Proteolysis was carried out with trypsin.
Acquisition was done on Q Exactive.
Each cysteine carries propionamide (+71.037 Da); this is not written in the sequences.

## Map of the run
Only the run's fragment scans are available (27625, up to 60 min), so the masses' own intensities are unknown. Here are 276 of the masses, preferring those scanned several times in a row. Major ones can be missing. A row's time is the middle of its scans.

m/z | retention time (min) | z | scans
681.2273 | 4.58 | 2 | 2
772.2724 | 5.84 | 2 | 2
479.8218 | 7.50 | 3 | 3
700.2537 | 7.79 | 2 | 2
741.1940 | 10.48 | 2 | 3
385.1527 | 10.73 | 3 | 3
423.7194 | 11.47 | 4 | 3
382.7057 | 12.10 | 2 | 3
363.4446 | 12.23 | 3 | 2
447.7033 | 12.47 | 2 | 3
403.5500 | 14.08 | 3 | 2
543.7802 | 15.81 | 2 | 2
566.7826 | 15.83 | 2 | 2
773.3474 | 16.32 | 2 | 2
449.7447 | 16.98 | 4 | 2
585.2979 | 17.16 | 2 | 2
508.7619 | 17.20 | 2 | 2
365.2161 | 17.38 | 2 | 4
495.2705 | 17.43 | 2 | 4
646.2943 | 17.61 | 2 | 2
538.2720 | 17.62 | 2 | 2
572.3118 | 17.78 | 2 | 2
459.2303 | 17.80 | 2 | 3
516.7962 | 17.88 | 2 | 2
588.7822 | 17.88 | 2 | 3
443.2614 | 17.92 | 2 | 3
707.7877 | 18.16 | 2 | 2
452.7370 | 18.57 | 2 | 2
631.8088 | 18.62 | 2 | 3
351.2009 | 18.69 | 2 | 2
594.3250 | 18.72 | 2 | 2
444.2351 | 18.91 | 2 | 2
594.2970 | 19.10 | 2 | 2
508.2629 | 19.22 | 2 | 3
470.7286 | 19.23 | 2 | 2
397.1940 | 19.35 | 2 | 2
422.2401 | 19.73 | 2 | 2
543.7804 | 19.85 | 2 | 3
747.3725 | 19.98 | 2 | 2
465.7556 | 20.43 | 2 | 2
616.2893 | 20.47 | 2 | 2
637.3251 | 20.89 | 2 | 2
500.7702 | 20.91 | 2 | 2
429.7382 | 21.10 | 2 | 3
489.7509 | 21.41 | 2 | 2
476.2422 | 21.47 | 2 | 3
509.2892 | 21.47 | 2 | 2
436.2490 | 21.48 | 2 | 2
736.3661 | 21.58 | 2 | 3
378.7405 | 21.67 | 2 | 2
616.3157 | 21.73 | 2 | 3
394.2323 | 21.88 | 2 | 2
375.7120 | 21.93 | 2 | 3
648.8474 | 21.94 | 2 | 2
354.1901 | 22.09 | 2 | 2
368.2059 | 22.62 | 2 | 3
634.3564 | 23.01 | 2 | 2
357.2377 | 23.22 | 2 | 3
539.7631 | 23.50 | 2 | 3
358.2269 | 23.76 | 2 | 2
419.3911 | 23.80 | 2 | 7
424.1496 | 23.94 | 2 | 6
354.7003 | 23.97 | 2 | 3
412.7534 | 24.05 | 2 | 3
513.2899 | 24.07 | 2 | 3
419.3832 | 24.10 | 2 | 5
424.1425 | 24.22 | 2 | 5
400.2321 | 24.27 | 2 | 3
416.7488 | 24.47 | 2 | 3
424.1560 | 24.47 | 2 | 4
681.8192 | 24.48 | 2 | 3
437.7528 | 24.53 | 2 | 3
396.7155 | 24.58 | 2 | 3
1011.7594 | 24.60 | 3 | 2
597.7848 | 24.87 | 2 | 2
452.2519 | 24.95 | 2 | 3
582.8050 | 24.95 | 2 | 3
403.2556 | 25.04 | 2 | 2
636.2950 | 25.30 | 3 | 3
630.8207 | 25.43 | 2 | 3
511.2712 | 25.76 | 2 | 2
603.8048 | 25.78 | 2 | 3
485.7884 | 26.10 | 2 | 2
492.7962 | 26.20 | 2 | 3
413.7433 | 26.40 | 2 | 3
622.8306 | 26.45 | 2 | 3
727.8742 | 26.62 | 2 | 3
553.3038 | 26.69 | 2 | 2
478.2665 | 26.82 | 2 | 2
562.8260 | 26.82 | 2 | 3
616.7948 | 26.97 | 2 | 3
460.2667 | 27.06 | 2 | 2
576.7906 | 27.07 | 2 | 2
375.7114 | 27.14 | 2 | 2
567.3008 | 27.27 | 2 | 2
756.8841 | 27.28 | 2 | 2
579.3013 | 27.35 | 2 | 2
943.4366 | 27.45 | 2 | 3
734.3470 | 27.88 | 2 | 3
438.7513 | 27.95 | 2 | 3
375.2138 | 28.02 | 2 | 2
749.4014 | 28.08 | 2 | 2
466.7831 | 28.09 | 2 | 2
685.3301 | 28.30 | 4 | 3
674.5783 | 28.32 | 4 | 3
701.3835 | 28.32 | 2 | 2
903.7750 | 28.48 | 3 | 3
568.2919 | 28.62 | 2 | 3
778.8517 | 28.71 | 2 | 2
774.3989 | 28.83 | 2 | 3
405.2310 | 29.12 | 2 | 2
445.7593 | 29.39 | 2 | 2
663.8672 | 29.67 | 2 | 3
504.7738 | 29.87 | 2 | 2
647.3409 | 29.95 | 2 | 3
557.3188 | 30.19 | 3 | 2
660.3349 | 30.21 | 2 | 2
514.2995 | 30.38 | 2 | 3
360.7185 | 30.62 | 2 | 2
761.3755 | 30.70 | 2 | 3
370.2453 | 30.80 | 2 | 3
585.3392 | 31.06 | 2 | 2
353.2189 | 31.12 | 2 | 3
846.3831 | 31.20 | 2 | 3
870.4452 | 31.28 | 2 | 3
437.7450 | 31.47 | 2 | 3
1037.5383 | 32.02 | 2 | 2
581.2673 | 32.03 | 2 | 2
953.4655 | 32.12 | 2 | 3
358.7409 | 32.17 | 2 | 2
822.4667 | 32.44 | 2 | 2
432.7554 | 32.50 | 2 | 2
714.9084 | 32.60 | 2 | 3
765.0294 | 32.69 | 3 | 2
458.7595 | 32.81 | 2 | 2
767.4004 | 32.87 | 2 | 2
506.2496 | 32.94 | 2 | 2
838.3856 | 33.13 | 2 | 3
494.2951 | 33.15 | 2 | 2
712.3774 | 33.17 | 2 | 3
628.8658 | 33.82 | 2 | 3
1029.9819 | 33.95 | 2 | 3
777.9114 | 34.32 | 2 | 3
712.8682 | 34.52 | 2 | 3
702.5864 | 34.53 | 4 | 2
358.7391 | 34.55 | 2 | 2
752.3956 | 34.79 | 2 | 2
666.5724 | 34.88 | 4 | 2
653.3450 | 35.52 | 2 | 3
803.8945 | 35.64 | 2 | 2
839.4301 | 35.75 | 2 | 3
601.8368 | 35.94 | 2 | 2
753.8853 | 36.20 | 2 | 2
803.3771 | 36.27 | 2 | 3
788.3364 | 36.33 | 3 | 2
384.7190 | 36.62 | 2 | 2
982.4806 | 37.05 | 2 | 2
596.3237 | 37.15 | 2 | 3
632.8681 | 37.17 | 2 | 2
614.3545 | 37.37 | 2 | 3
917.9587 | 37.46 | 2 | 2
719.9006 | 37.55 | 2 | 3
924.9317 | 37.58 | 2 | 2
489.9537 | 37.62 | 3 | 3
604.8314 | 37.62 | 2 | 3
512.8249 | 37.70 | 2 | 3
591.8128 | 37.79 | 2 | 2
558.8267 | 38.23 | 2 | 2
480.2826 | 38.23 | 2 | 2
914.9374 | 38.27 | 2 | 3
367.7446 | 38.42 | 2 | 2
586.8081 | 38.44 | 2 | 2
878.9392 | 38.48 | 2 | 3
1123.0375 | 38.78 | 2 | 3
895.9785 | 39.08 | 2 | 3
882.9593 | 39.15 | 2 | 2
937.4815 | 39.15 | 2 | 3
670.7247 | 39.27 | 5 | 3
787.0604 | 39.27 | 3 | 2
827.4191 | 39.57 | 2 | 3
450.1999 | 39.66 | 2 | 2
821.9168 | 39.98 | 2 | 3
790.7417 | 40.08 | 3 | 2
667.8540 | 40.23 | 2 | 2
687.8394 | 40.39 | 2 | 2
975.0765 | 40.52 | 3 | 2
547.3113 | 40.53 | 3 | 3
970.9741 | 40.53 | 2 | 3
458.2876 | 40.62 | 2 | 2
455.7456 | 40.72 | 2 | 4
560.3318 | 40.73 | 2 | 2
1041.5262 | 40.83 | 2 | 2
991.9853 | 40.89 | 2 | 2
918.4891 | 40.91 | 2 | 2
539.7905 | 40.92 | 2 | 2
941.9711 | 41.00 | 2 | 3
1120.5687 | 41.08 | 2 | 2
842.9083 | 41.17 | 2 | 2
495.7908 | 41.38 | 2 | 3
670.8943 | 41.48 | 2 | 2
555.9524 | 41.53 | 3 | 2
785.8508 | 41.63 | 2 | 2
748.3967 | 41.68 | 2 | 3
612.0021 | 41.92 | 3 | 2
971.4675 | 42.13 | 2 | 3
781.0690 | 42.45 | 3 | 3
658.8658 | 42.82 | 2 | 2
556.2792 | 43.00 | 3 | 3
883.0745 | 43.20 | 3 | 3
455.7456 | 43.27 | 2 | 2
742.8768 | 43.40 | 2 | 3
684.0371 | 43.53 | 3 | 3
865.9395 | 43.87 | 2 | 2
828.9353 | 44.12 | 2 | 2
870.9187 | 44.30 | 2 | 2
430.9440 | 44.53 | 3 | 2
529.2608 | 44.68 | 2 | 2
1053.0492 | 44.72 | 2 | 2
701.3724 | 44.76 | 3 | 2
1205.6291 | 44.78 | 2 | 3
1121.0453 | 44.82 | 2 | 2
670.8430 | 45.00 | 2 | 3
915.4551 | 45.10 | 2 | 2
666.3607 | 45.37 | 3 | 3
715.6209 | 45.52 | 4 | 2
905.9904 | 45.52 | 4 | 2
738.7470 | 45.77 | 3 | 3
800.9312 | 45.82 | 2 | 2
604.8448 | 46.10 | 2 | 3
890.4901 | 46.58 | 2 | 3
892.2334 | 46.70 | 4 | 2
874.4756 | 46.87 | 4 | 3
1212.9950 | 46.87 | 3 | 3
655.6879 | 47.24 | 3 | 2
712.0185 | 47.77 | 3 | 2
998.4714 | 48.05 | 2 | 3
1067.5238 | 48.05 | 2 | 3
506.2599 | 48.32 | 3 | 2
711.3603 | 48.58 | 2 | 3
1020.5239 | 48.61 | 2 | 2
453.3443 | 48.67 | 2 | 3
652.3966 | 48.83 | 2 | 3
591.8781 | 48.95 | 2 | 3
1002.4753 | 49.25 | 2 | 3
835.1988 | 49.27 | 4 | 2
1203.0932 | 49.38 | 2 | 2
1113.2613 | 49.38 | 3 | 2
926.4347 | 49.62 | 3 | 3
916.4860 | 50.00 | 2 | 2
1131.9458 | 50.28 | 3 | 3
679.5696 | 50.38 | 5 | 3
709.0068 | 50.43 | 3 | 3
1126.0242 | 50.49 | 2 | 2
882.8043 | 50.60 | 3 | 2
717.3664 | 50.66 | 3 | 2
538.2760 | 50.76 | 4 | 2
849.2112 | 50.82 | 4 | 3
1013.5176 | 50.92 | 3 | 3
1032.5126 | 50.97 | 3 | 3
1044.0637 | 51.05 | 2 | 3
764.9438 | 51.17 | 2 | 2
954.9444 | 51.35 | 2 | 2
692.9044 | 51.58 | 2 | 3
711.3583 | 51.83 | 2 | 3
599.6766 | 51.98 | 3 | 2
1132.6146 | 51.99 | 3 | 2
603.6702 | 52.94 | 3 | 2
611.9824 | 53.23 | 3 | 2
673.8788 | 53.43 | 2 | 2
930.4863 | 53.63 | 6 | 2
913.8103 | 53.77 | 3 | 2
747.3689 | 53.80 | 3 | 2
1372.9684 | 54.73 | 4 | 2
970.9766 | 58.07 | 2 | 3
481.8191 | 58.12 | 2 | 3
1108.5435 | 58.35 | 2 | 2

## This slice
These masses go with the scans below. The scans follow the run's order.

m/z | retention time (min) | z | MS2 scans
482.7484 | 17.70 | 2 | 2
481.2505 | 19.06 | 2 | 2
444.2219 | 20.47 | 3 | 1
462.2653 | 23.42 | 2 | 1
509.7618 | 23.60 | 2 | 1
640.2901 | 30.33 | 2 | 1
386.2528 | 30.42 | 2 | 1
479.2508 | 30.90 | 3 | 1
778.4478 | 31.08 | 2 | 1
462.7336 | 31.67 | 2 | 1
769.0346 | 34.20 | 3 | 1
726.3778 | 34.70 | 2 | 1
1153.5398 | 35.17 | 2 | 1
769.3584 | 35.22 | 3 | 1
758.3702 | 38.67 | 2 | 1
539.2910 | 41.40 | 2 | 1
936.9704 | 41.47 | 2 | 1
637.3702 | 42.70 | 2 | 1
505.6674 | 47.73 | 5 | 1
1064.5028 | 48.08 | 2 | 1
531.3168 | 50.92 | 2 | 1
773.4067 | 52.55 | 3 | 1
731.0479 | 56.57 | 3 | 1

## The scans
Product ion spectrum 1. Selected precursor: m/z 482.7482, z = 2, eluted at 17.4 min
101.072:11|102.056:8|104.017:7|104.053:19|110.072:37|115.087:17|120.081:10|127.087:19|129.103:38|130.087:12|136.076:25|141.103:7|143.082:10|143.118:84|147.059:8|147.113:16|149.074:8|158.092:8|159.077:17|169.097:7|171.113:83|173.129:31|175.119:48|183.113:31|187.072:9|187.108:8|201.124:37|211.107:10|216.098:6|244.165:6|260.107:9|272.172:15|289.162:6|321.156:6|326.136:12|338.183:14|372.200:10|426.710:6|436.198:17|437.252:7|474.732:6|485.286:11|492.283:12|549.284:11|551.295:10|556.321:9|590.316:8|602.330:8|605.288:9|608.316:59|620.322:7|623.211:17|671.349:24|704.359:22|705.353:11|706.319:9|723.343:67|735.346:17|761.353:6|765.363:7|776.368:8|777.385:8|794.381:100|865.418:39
Assignments: 175.119 y1 +R, 338.183 y2 +Y, 437.252 y3 +V, 551.295 y4 +N, 608.316 y5 +G, 723.343 y6 +N(+0.98), 794.381 y7 +A, 865.418 y8 +A, 171.113 b2 +VA, 158.092 y1-NH3, 321.156 y2-NH3, 706.319 y6-NH3, 143.118 a2, 115.087 internal AA-CO, 143.082 internal AA, 159.077 internal AN(+0.98)-CO, 187.072 internal AN(+0.98), 136.076 immonium Y
Call: VAAN(+0.98)GNVYR
Confidence: 99%

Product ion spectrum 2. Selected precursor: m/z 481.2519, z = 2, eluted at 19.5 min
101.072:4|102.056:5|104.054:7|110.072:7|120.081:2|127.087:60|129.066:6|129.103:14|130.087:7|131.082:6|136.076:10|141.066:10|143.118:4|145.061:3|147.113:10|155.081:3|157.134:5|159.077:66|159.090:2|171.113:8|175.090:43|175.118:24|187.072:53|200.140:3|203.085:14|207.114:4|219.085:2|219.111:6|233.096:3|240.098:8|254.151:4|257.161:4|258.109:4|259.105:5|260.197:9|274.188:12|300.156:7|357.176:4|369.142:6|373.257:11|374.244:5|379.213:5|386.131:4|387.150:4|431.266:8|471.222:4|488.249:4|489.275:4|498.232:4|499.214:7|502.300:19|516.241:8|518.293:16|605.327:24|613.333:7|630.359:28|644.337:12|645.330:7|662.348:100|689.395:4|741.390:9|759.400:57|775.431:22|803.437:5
Assignments: 147.113 y1 +K, 260.197 y2 +L, 374.244 y3 +N, 431.266 y4 +G, 518.293 y5 +S, 605.327 y6 +S, 662.348 y7 +G, 775.431 y8 +L, 187.072 b2 +DA, 300.156 b3 +L, 357.176 b4 +G, 129.103 y1-H2O, 130.087 y1-NH3, 644.337 y7-H2O, 379.213 y8-H2O 2+, 159.077 a2, 143.118 internal LG-CO, 145.061 internal GS, 171.113 internal LG, 259.105 internal SGN
Call: DALGSSGNLK
Confidence: 99%
Likely also present: AMEQEVVR/2 at m/z 481.24, with 175.118 y1, 203.085 b2, 274.188 y2, 373.257 y3, 502.300 y4, 630.359 y5, 759.400 y6

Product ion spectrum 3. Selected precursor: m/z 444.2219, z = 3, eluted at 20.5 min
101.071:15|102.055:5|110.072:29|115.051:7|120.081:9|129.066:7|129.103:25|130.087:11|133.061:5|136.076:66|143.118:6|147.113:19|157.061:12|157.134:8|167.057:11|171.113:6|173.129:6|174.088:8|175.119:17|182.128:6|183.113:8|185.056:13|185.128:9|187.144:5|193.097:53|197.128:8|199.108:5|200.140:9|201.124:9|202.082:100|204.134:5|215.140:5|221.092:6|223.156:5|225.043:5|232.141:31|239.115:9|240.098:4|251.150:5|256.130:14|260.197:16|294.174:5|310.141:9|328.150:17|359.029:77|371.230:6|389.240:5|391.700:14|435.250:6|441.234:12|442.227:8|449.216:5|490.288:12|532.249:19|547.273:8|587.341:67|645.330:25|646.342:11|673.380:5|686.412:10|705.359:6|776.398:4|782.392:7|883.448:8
Assignments: 175.119 y1 +R, 232.141 y2 +G, 174.088 y3 2+ +D, 532.249 y5 +NA, 645.330 y6 +L, 782.392 y7 +H, 391.700 y7 2+, 883.448 y8 +T, 442.227 y8 2+, 221.092 b2 +GY, 547.273 y10-NH3 2+, 193.097 a2, 101.071 immonium Q, 110.072 immonium H, 136.076 immonium Y
Call: GYQVTHLNADGR
Confidence: 99%

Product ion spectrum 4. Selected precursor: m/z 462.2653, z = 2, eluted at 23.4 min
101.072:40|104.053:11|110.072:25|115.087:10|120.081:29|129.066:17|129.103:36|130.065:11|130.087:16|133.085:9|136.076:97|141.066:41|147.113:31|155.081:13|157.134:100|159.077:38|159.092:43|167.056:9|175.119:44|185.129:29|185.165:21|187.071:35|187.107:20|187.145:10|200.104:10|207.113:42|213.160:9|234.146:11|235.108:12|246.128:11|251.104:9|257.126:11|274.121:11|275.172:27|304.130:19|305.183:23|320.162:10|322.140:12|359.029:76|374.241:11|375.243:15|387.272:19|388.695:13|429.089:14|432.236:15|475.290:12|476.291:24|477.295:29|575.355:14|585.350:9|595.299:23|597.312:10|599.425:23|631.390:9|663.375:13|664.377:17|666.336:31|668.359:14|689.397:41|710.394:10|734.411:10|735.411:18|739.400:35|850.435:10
Assignments: 147.113 y1 +K, 234.146 y2 +S, 305.183 y3 +A, 668.359 y6 +SYI, 739.400 y7 +A, 185.129 b2 +AI, 129.103 y1-H2O, 130.087 y1-NH3, 157.134 a2, 304.130 internal ASY-H2O, 322.140 internal ASY, 136.076 immonium Y
Call: AIASYIASK
Confidence: 50%
Could also be: ALASYIASK 50%
Leucine and isoleucine cannot be told apart here.

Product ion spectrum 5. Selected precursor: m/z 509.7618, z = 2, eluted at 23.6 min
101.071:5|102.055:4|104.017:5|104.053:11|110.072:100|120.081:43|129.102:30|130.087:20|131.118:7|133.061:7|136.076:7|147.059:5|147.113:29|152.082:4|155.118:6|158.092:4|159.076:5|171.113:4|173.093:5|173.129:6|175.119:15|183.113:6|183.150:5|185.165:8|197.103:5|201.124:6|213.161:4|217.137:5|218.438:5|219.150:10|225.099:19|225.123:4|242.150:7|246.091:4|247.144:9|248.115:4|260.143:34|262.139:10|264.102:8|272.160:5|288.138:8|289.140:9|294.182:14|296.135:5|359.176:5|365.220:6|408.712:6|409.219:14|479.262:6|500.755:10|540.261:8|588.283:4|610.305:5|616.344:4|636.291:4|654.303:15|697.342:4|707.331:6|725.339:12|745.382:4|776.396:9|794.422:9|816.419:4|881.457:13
Assignments: 147.113 y1 +K, 294.182 y2 +F, 365.220 y3 +A, 479.262 y4 +N, 610.305 y5 +M, 794.422 y7 +AL, 881.457 y8 +S, 225.099 b2 +HS, 296.135 b3 +A, 409.219 b4 +L, 540.261 b5 +M, 654.303 b6 +N, 725.339 b7 +A, 129.102 y1-H2O, 130.087 y1-NH3, 636.291 b6-H2O, 707.331 b7-H2O, 197.103 a2, 697.342 a7, 500.755 parent-H2O 2+, 159.076 internal SA, 246.091 internal MN, 272.160 internal SAL, 359.176 internal LMN, 104.053 immonium M, 110.072 immonium H, 120.081 immonium F
Call: HSALMNAFK
Confidence: 99%

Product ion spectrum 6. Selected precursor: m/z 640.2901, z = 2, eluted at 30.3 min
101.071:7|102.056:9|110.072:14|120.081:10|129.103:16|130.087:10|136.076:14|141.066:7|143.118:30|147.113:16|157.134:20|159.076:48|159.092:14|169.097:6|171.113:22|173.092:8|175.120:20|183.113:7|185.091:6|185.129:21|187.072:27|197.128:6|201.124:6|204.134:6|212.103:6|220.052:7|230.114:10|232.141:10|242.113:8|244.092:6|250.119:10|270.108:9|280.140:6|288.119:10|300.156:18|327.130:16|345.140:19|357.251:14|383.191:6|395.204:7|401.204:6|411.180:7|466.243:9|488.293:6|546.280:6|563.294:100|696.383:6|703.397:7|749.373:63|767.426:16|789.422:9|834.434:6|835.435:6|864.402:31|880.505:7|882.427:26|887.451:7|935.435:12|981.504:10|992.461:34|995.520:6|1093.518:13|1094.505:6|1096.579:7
Assignments: 175.120 y1 +R, 232.141 y2 +G, 395.204 y3 +Y, 466.243 y4 +A, 563.294 y5 +P, 749.373 y6 +W, 864.402 y7 +D, 935.435 y8 +A, 992.461 y9 +G, 1093.518 y10 +T, 187.072 b2 +DA, 288.119 b3 +T, 345.140 b4 +G, 270.108 b3-H2O, 327.130 b4-H2O, 159.076 a2, 169.097 internal PA, 173.092 internal AT, 212.103 internal ATG-H2O, 230.114 internal ATG, 244.092 internal GAD, 136.076 immonium Y, 159.092 immonium W
Call: DATGADWPAYGR
Confidence: 99%
Likely also present: LADTIAAHMPLK/2 at m/z 640.86, with 147.113 y1, 185.129 b2, 300.156 b3, 357.251 y3, 401.204 b4, 488.293 y4, 696.383 y6, 767.426 y7, 880.505 y8, 1096.579 y10

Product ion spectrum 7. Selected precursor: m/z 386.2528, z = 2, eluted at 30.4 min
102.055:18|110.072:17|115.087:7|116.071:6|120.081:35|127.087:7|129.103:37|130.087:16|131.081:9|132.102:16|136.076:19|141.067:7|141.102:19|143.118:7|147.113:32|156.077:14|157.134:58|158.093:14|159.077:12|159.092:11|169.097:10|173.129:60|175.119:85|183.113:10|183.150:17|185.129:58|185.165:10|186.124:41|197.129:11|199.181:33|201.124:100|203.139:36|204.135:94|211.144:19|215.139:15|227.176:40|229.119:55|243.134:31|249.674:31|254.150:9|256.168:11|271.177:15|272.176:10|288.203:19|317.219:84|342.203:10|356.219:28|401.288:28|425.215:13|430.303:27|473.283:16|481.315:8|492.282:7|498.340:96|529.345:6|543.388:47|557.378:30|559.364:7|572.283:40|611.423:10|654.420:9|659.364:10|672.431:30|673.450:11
Assignments: 147.113 y1 +K, 204.135 y2 +G, 317.219 y3 +I, 430.303 y4 +L, 543.388 y5 +L, 672.431 y6 +E, 229.119 b2 +VE, 342.203 b3 +L, 129.103 y1-H2O, 130.087 y1-NH3, 186.124 y2-H2O, 654.420 y6-H2O, 201.124 a2, 356.219 internal ELL, 102.055 immonium E
Call: VELLIGK
Confidence: 25%
Could also be: VELILGK 25%; VELLLGK 25%; VEIILGK 25%
Leucine and isoleucine cannot be told apart here.

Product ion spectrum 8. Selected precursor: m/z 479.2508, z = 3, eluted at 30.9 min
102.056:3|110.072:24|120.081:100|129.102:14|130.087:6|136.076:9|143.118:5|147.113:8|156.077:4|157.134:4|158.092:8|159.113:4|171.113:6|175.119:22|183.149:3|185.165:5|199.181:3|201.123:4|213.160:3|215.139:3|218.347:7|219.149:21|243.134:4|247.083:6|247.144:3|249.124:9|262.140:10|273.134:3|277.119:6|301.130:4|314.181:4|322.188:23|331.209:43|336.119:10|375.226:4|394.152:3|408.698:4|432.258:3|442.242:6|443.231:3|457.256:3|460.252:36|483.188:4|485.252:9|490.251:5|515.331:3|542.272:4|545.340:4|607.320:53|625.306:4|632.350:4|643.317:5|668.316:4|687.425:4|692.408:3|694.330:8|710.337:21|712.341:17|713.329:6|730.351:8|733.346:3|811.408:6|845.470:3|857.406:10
Assignments: 175.119 y1 +R, 331.209 y3 +GV, 460.252 y4 +E, 607.320 y5 +F, 322.188 b3 +ALH, 485.252 b4 +Y, 542.272 b5 +G, 643.317 b6 +T, 730.351 b7 +S, 158.092 y1-NH3, 314.181 y3-NH3, 442.242 y4-H2O, 625.306 b6-H2O, 712.341 b7-H2O, 811.408 b8-H2O, 157.134 a2, 457.256 a4, 219.149 internal VF-CO, 247.144 internal VF, 249.124 internal FE-CO, 273.134 internal HY-CO, 277.119 internal FE, 301.130 internal HY, 102.056 immonium E, 110.072 immonium H, 120.081 immonium F, 136.076 immonium Y
Call: ALHYGTSVFEGVR
Confidence: 99%

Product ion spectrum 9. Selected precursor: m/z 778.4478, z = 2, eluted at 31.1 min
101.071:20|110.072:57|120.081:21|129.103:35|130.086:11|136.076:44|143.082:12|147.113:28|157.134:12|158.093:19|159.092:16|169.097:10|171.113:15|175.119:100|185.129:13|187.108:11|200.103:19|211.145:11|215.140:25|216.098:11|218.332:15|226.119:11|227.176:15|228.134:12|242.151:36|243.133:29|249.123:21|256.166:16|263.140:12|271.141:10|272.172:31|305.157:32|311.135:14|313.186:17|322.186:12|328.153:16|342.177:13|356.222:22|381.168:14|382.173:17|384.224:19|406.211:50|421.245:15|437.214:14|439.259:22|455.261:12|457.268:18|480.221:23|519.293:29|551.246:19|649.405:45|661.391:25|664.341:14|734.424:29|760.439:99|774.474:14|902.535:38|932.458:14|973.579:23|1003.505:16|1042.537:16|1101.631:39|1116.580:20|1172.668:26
Assignments: 147.113 y1 +K, 661.391 y7, 774.474 y8 +I, 902.535 y10 +GA, 973.579 y11 +A, 1101.631 y13 +GA, 1172.668 y14 +A, 143.082 b2 +AA, 256.166 b3 +L, 384.224 b4 +Q, 455.261 b5 +A, 129.103 y1-H2O, 130.086 y1-NH3, 101.071 immonium Q
Call: AALQAGAAGAISGSAIVK
Confidence: 99%

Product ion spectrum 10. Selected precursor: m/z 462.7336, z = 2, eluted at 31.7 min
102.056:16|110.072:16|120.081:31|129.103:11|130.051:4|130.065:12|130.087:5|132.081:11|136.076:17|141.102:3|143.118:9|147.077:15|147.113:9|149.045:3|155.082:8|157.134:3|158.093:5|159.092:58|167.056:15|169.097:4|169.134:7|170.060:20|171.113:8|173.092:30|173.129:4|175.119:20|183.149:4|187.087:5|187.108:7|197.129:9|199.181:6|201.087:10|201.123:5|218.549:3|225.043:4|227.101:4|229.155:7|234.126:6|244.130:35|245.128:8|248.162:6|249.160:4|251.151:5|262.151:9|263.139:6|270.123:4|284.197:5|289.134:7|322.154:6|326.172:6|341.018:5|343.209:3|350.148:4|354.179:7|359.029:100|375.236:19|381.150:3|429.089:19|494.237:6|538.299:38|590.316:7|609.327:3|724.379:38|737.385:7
Assignments: 175.119 y1 +R, 262.151 y2 +S, 375.236 y3 +I, 538.299 y4 +Y, 724.379 y5 +W, 201.087 b2 +EA, 158.093 y1-NH3, 354.179 y5-NH3 2+, 102.056 a1, 173.092 a2, 136.076 immonium Y, 159.092 immonium W
Call: EAWYISR
Confidence: 98%

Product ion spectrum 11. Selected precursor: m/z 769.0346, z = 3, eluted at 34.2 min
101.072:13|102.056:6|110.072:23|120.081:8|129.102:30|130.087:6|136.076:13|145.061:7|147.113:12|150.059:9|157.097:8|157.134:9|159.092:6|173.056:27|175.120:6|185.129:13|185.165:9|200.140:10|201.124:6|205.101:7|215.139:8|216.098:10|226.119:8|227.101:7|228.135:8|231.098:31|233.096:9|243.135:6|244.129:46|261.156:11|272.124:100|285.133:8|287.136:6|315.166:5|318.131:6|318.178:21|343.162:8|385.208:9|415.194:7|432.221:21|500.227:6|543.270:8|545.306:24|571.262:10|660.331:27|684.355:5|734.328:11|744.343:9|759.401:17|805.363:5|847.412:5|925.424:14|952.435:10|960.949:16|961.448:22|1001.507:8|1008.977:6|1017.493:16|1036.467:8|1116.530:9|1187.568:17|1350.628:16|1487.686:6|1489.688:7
Assignments: 147.113 y1 +K, 261.156 y2 +N, 318.178 y3 +G, 432.221 y4 +N, 545.306 y5 +L, 660.331 y6 +D, 759.401 y7 +V, 1001.507 y9 +NQ, 1116.530 y10 +D, 1187.568 y11 +A, 1350.628 y12 +Y, 1487.686 y13 +H, 744.343 y13 2+, 925.424 y16 2+ +SQF, 960.949 y17 2+ +A, 1017.493 y18 2+ +I, 173.056 b2 +DG, 272.124 b3 +V, 385.208 b4 +I, 129.102 y1-H2O, 130.087 y1-NH3, 415.194 y4-NH3, 952.435 y17-NH3 2+, 1008.977 y18-NH3 2+, 145.061 a2, 244.129 a3, 157.097 internal GV, 157.134 internal IA-CO, 185.129 internal IA, 200.140 internal QV-CO, 216.098 internal SQ, 228.135 internal QV, 285.133 internal FH, 287.136 internal ASQ, 343.162 internal QVD, 500.227 internal SQFH, 101.072 immonium Q, 110.072 immonium H, 120.081 immonium F, 136.076 immonium Y, 961.448 y17 2+ 13C
Call: DGVIASQFHYADNQVDLNGNK
Confidence: 99%

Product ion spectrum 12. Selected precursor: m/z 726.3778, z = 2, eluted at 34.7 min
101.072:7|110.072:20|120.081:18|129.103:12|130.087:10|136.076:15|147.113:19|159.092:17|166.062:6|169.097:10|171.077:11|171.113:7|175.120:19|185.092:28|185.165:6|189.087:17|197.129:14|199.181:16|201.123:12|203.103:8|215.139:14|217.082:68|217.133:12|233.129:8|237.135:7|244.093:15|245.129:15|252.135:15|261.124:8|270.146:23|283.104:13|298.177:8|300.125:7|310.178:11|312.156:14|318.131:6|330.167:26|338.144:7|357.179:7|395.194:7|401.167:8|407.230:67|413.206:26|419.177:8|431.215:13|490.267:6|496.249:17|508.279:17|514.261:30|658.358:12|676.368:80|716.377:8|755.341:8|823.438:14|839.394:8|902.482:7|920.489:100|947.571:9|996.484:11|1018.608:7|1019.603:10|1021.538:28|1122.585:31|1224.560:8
Assignments: 147.113 y1 +K, 310.178 y2 +Y, 407.230 y3 +P, 508.279 y4 +T, 676.368 y6 +PA, 823.438 y7 +F, 920.489 y8 +P, 1021.538 y9 +T, 1122.585 y10 +T, 217.082 b2 +TD, 330.167 b3 +I, 431.215 b4 +T, 129.103 y1-H2O, 130.087 y1-NH3, 490.267 y4-H2O, 658.358 y6-H2O, 902.482 y8-H2O, 312.156 b3-H2O, 413.206 b4-H2O, 189.087 a2, 169.097 internal PA, 185.092 internal TT-H2O, 197.129 internal IT-H2O, 203.103 internal TT, 215.139 internal IT, 217.133 internal PF-CO, 233.129 internal PY-CO, 245.129 internal PF, 252.135 internal PAT-H2O, 261.124 internal PY, 270.146 internal PAT, 120.081 immonium F, 136.076 immonium Y
Call: TDITTPFPATPYK
Confidence: 99%

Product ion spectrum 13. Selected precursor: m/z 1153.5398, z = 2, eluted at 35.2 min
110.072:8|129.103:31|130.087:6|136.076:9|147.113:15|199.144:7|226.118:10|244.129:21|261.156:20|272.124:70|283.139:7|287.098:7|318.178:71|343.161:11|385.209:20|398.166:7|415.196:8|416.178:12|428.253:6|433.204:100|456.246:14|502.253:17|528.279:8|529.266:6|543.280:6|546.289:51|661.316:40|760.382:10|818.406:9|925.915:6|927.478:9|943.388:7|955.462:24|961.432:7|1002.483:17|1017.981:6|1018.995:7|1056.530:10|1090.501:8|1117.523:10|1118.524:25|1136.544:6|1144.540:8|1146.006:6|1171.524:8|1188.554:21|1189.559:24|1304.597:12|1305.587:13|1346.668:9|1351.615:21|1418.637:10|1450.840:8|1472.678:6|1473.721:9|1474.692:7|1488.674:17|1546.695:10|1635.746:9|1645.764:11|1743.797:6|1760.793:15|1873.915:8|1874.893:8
Against scan 11, the neutral mass is about 0.98 Da heavier. Recurring here: that scan's b3, b4, y1, y2 and y3. Shifted by that mass: that scan's y4 to 433.204, y5 to 546.289, y6 to 661.316, y7 to 760.382, y9 to 1002.483.
Assignments: 147.113 y1 +K, 261.156 y2 +N, 318.178 y3 +G, 433.204 y4 +N(+0.98), 546.289 y5 +L, 661.316 y6 +D, 760.382 y7 +V, 1002.483 y9 +NQ, 1117.523 y10 +D, 1188.554 y11 +A, 1351.615 y12 +Y, 1488.674 y13 +H, 1635.746 y14 +F, 925.915 y16 2+ +SQ, 961.432 y17 2+ +A, 1017.981 y18 2+ +I, 272.124 b3 +DGV, 385.209 b4 +I, 456.246 b5 +A, 543.280 b6 +S, 818.406 b8 +QF, 955.462 b9 +H, 1118.524 b10 +Y, 1189.559 b11 +A, 1304.597 b12 +D, 1418.637 b13 +N, 1546.695 b14 +Q, 1645.764 b15 +V, 1760.793 b16 +D, 129.103 y1-H2O, 130.087 y1-NH3, 415.196 y4-H2O, 416.178 y4-NH3, 529.266 y5-NH3, 1171.524 y11-NH3, 244.129 a3, 428.253 a5, 1144.540 parent-H2O 2+, 287.098 internal N(+0.98)GN, 343.161 internal QVD, 110.072 immonium H, 136.076 immonium Y
Call: DGVIASQFHYADNQVDLN(+0.98)GNK
Confidence: 99%

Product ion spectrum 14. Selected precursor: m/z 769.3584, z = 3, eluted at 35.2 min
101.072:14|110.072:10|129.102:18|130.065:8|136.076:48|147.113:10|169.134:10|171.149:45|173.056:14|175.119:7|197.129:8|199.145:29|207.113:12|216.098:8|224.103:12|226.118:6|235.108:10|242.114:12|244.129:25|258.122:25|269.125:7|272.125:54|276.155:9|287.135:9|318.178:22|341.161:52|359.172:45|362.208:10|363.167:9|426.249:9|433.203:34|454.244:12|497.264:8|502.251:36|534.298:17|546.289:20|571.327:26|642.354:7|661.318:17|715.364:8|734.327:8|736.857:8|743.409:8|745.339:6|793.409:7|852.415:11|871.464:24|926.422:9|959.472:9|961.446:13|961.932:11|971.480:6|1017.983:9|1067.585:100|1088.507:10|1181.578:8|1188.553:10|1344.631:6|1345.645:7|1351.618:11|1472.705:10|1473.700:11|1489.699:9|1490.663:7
Same neutral mass as scan 13, in a different charge state and at about the same time. Recurring here: scan 13's y3, y4, y5, y6, y11, y12, y17 2+ and y18 2+.
Assignments: 147.113 y1 +K, 318.178 y3 +GN, 433.203 y4 +N(+0.98), 546.289 y5 +L, 661.318 y6 +D, 1188.553 y11, 1351.618 y12 +Y, 961.446 y17 2+, 1017.983 y18 2+ +I, 173.056 b2 +DG, 272.125 b3 +V, 129.102 y1-H2O, 244.129 a3, 269.125 internal ASQ-H2O, 287.135 internal ASQ, 363.167 internal SQF, 101.072 immonium Q, 110.072 immonium H, 136.076 immonium Y
Call: DGVIASQFHYADNQVDLN(+0.98)GNK
Confidence: 99%

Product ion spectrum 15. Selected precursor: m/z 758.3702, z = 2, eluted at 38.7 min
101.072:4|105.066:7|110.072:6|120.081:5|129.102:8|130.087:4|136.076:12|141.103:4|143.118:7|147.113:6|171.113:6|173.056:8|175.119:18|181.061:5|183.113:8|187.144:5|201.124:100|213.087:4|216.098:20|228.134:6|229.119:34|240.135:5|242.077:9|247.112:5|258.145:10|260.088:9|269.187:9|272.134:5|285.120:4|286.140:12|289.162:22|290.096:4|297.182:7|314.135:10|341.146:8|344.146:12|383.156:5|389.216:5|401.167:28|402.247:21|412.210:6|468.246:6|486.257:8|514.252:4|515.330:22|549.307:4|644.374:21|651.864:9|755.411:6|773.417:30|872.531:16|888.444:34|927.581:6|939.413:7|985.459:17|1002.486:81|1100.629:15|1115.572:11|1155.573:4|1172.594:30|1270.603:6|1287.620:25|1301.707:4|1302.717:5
Assignments: 175.119 y1 +R, 289.162 y2 +N, 402.247 y3 +L, 515.330 y4 +L, 644.374 y5 +E, 773.417 y6 +E, 888.444 y7 +D, 1002.486 y8 +N, 1115.572 y9 +L, 1172.594 y10 +G, 1287.620 y11 +D, 229.119 b2 +DL, 344.146 b3 +D, 401.167 b4 +G, 514.252 b5 +L, 272.134 y2-NH3, 755.411 y6-H2O, 985.459 y8-NH3, 1155.573 y10-NH3, 1270.603 y11-NH3, 383.156 b4-H2O, 201.124 a2, 486.257 a5, 143.118 internal GL-CO, 171.113 internal GL, 173.056 internal DG, 228.134 internal LN, 286.140 internal LDG
Call: DLDGLNDEELLNR
Confidence: 99%

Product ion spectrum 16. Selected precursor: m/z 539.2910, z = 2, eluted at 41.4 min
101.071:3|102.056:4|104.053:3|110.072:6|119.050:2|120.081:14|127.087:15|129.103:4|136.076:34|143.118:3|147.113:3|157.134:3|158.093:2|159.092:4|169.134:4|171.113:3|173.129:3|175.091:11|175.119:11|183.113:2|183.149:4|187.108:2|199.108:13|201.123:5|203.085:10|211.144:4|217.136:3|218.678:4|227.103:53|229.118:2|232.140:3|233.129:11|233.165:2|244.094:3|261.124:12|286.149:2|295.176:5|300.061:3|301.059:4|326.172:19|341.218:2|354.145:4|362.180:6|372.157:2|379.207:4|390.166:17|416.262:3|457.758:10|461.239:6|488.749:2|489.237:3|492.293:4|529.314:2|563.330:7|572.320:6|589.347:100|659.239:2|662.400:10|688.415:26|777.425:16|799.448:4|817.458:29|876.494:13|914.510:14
Assignments: 175.119 y1 +R, 232.140 y2 +G, 379.207 y3 +F, 492.293 y4 +L, 589.347 y5 +P, 295.176 y5 2+, 688.415 y6 +V, 817.458 y7 +E, 914.510 y8 +P, 457.758 y8 2+, 261.124 b2 +YP, 390.166 b3 +E, 489.237 b4 +V, 158.093 y1-NH3, 362.180 y3-NH3, 572.320 y5-NH3, 799.448 y7-H2O, 372.157 b3-H2O, 233.129 a2, 461.239 a4, 183.149 internal PL-CO, 199.108 internal PE-CO, 201.123 internal EV-CO, 211.144 internal PL, 227.103 internal PE, 229.118 internal EV, 326.172 internal PEV, 102.056 immonium E, 120.081 immonium F, 136.076 immonium Y
Call: YPEVPLFGR
Confidence: 99%
Likely also present: AMVDVFLQR/2 at m/z 539.79, with 203.085 b2, 416.262 y3, 563.330 y4, 662.400 y5, 777.425 y6, 876.494 y7

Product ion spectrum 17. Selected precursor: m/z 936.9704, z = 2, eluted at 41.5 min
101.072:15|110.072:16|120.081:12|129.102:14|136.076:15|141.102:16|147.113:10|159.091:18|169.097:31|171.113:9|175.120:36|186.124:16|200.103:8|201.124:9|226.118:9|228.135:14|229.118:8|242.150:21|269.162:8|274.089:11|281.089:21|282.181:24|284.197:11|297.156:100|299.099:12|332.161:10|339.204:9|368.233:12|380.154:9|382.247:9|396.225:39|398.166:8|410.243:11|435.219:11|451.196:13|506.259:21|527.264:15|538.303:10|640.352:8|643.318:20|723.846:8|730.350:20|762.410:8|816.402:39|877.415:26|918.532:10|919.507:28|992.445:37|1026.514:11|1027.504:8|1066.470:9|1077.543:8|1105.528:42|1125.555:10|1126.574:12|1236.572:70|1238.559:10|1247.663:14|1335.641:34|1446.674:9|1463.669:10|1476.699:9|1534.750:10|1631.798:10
Assignments: 147.113 y1 +K, 435.219 y4 +NSS, 506.259 y5 +A, 643.318 y6 +H, 730.350 y7 +S, 877.415 y8 +F, 992.445 y9 +D, 1105.528 y10 +I, 1236.572 y11 +M, 1335.641 y12 +V, 1534.750 y14 +AQ, 1631.798 y15 +P, 816.402 y15 2+, 242.150 b3 +AGL, 339.204 b4 +P, 410.243 b5 +A, 538.303 b6 +Q, 129.102 y1-H2O, 1446.674 y13-NH3, 723.846 y13-NH3 2+, 1126.574 b11-NH3, 101.072 a2, 382.247 a5, 141.102 internal PA-CO, 169.097 internal PA, 171.113 internal GL, 200.103 internal AQ, 201.124 internal ID-CO, 228.135 internal QV, 229.118 internal ID, 282.181 internal LPA, 297.156 internal PAQ, 396.225 internal PAQV, 527.264 internal PAQVM, 640.352 internal PAQVMI, 110.072 immonium H, 120.081 immonium F
Call: AGLPAQVMIDFSHANSSK
Confidence: 99%

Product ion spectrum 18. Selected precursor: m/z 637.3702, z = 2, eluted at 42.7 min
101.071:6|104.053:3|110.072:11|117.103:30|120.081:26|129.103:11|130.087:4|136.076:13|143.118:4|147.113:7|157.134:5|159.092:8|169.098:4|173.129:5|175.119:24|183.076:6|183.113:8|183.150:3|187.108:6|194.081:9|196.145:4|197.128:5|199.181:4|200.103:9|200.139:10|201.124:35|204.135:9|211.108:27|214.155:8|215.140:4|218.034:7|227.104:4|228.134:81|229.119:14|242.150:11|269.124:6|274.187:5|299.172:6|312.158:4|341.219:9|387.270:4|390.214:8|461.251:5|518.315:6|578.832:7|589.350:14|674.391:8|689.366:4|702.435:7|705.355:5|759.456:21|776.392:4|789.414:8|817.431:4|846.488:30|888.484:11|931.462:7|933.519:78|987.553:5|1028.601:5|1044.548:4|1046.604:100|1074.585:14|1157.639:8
Assignments: 175.119 y1 +R, 274.187 y2 +V, 387.270 y3 +I, 518.315 y4 +M, 589.350 y5 +A, 702.435 y6 +L, 759.456 y7 +G, 846.488 y8 +S, 933.519 y9 +S, 1046.604 y10 +L, 228.134 b2 +VQ, 341.219 b3 +L, 1028.601 y10-H2O, 1157.639 y11-NH3, 578.832 y11-H2O 2+, 211.108 b2-NH3, 200.139 a2, 173.129 internal LS-CO, 183.113 internal LS-H2O, 201.124 internal LS, 214.155 internal QL-CO, 242.150 internal QL, 101.071 immonium Q, 104.053 immonium M
Call: VQLSSGLAMIVR
Confidence: 99%

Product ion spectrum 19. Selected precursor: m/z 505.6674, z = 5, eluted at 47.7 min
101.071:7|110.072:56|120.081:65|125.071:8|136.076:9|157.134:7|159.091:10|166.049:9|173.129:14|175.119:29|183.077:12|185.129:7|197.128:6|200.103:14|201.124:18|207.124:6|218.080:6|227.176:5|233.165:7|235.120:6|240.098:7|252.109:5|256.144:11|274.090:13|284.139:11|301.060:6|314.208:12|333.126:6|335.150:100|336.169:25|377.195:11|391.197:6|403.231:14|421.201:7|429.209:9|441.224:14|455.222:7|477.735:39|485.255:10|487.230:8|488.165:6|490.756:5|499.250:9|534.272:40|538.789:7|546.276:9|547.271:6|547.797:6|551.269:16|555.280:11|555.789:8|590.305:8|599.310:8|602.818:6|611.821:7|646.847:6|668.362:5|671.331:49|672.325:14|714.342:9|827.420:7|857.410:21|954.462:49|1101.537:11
Assignments: 175.119 y1 +R, 403.231 y3 +LD, 534.272 y4 +M, 671.331 y5 +H, 336.169 y5 2+, 857.410 y6 +W, 429.209 y6 2+, 954.462 y7 +P, 477.735 y7 2+, 1101.537 y8 +F, 551.269 y8 2+, 200.103 b2 +AQ, 499.250 b9 2+, 555.789 b10 2+ +I, 599.310 b11 2+ +S, 183.077 b2-NH3, 590.305 b11-H2O 2+, 646.847 b12-H2O 2+, 157.134 internal LA-CO, 173.129 internal IS-CO, 185.129 internal LA, 201.124 internal IS, 207.124 internal PH-CO, 227.176 internal LL, 235.120 internal PH, 252.109 internal HN, 256.144 internal PW-CO, 284.139 internal PW, 314.208 internal ISL, 421.201 internal PWH, 101.071 immonium Q, 110.072 immonium H, 120.081 immonium F, 159.091 immonium W
Call: AQQLAHNPHISLLFPWHMLDR
Confidence: 99%

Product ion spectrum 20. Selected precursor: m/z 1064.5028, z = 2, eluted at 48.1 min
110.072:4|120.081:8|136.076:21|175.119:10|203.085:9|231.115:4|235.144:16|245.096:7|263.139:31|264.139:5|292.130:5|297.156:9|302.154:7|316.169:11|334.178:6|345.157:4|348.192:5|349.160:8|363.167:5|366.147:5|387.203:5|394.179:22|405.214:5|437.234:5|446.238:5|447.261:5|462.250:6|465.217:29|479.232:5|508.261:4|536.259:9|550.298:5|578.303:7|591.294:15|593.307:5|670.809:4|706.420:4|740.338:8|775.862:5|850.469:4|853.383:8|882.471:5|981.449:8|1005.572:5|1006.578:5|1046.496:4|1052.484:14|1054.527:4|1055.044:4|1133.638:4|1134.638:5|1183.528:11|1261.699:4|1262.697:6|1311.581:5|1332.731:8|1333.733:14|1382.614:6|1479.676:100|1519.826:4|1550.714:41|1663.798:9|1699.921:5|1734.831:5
Assignments: 175.119 y1 +R, 462.250 y3 +IC, 591.294 y4 +E, 853.383 y6 +FD, 981.449 y7 +Q, 1052.484 y8 +A, 1183.528 y9 +M, 1311.581 y10 +Q, 1382.614 y11 +A, 1479.676 y12 +P, 740.338 y12 2+, 1550.714 y13 +A, 775.862 y13 2+, 1663.798 y14 +I, 1734.831 y15 +A, 263.139 b2 +YV, 394.179 b3 +M, 465.217 b4 +A, 578.303 b5 +I, 235.144 a2, 203.085 internal MA, 231.115 internal VM, 297.156 internal PAQ, 302.154 internal VMA, 316.169 internal MAI, 120.081 immonium F, 136.076 immonium Y
Call: YVMAIAPAQMAQFDEICR
Confidence: 99%
Likely also present: QYAPM(+15.99)SVAQQSLVLFAAER/2 at m/z 1063.04, with 292.130 b2, 363.167 b3, 446.238 y4, 593.307 y5, 1005.572 y9, 1133.638 y10, 1261.699 y11, 1332.731 y12

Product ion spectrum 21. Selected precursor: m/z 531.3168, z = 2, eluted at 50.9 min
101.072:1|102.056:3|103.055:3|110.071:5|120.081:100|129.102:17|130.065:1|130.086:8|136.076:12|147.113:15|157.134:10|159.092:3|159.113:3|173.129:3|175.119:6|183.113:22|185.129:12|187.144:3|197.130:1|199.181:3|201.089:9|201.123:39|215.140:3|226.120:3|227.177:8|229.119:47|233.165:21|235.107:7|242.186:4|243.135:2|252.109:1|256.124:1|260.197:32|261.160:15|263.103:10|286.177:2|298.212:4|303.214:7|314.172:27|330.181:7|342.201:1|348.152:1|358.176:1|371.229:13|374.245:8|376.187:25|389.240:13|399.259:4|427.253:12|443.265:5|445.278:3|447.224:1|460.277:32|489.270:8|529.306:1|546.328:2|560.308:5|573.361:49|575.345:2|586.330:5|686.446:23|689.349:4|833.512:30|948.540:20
Assignments: 147.113 y1 +K, 260.197 y2 +L, 389.240 y3 +E, 460.277 y4 +A, 573.361 y5 +L, 686.446 y6 +L, 833.512 y7 +F, 948.540 y8 +D, 229.119 b2 +LD, 376.187 b3 +F, 489.270 b4 +L, 129.102 y1-H2O, 130.086 y1-NH3, 242.186 y2-H2O, 371.229 y3-H2O, 358.176 b3-H2O, 201.123 a2, 157.134 internal LA-CO, 185.129 internal LA, 199.181 internal LL-CO, 201.089 internal AE, 215.140 internal EL-CO, 227.177 internal LL, 233.165 internal FL-CO, 235.107 internal DF-CO, 243.135 internal EL, 261.160 internal FL, 263.103 internal DF, 298.212 internal LLA, 314.172 internal LAE, 374.245 internal FLL, 427.253 internal LLAE, 445.278 internal FLLA, 102.056 immonium E, 120.081 immonium F
Call: LDFLLAELK
Confidence: 99%

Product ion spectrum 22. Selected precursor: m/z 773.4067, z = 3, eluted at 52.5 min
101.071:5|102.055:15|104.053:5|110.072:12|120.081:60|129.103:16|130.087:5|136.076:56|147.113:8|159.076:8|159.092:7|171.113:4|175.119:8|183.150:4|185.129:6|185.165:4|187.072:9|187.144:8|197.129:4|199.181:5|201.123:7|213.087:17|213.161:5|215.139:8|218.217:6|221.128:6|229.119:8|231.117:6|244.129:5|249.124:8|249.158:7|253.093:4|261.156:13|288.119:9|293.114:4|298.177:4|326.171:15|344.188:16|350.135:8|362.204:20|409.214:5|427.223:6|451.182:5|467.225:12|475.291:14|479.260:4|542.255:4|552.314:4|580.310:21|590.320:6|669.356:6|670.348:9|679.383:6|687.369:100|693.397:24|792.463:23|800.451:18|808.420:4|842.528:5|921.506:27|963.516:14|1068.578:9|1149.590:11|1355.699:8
Assignments: 147.113 y1 +K, 261.156 y2 +N, 362.204 y3 +T, 475.291 y4 +I, 590.320 y5 +D, 687.369 y6 +P, 344.188 y6 2+, 800.451 y7 +I, 963.516 y8 +Y, 1149.590 y10 +GE, 215.139 b2 +LT, 467.225 b4 +HD, 580.310 b5 +L, 693.397 b6 +L, 792.463 b7 +V, 921.506 b8 +E, 1068.578 b9 +F, 1355.699 b12 +TGE, 129.103 y1-H2O, 130.087 y1-NH3, 244.129 y2-NH3, 669.356 y6-H2O, 670.348 y6-NH3, 197.129 b2-H2O, 187.144 a2, 552.314 a5, 159.076 internal TG, 185.165 internal LV-CO, 187.072 internal GE, 201.123 internal DL-CO, 213.087 internal PD, 213.161 internal LV, 221.128 internal FT-CO, 229.119 internal DL, 249.124 internal FT, 253.093 internal HD, 288.119 internal TGE, 293.114 internal EY, 326.171 internal IPD, 350.135 internal GEY, 427.223 internal PDIT, 451.182 internal TGEY, 479.260 internal HDLL, 102.055 immonium E, 110.072 immonium H, 120.081 immonium F, 136.076 immonium Y
Call: LTHDLLVEFTGEYIPDITNK
Confidence: 99%

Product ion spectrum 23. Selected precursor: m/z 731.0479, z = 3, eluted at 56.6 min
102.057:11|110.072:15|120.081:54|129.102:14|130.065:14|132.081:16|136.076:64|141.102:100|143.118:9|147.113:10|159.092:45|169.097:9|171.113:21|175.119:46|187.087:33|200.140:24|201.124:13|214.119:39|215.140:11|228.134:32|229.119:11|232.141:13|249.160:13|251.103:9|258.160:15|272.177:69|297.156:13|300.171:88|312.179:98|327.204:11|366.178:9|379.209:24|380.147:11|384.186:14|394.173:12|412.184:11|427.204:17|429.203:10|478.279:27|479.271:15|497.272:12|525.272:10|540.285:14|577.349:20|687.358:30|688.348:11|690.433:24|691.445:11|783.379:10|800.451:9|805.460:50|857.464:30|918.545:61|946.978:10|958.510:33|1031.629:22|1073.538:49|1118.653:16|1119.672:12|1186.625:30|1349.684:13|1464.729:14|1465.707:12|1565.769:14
Assignments: 175.119 y1 +R, 312.179 y2 +H, 427.204 y3 +D, 540.285 y4 +L, 687.358 y5 +F, 800.451 y6 +L, 857.464 y7 +G, 958.510 y8 +T, 1073.538 y9 +D, 1186.625 y10 +L, 1349.684 y11 +Y, 1464.729 y12 +D, 1565.769 y13 +T, 783.379 y13 2+, 300.171 b2 +LW, 272.177 a2, 201.124 internal LD-CO, 214.119 internal VN, 215.140 internal LT, 229.119 internal LD, 327.204 internal VNL, 366.178 internal LDH, 380.147 internal TDY, 110.072 immonium H, 120.081 immonium F, 136.076 immonium Y, 159.092 immonium W
Call: LWVNLTDYLDTGLFLDHR
Confidence: 99%
Likely also present: LGGNSLLDLVVFGR/2 at m/z 730.42, with 171.113 b2, 228.134 b3, 232.141 y2, 379.209 y3, 478.279 y4, 577.349 y5, 690.433 y6, 805.460 y7, 918.545 y8, 1031.629 y9, 1118.653 y10

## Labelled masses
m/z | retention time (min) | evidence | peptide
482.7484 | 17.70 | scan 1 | VAAN(+0.98)GNVYR
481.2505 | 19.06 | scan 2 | DALGSSGNLK
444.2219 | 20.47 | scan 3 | GYQVTHLNADGR
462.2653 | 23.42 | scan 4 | AIASYIASK (I or L uncertain)
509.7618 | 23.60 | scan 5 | HSALMNAFK
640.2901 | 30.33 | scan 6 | DATGADWPAYGR
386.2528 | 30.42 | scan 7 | VELLIGK (I or L uncertain)
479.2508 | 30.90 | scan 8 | ALHYGTSVFEGVR
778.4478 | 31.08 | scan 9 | AALQAGAAGAISGSAIVK
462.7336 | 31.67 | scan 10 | EAWYISR
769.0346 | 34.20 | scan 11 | DGVIASQFHYADNQVDLNGNK
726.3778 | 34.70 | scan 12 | TDITTPFPATPYK
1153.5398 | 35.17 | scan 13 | DGVIASQFHYADNQVDLN(+0.98)GNK
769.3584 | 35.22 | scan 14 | DGVIASQFHYADNQVDLN(+0.98)GNK
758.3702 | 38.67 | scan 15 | DLDGLNDEELLNR
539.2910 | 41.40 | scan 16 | YPEVPLFGR
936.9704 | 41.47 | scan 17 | AGLPAQVMIDFSHANSSK
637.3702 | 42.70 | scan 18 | VQLSSGLAMIVR
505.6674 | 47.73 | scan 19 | AQQLAHNPHISLLFPWHMLDR
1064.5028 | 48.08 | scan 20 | YVMAIAPAQMAQFDEICR
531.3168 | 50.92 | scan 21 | LDFLLAELK
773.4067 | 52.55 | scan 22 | LTHDLLVEFTGEYIPDITNK
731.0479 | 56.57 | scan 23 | LWVNLTDYLDTGLFLDHR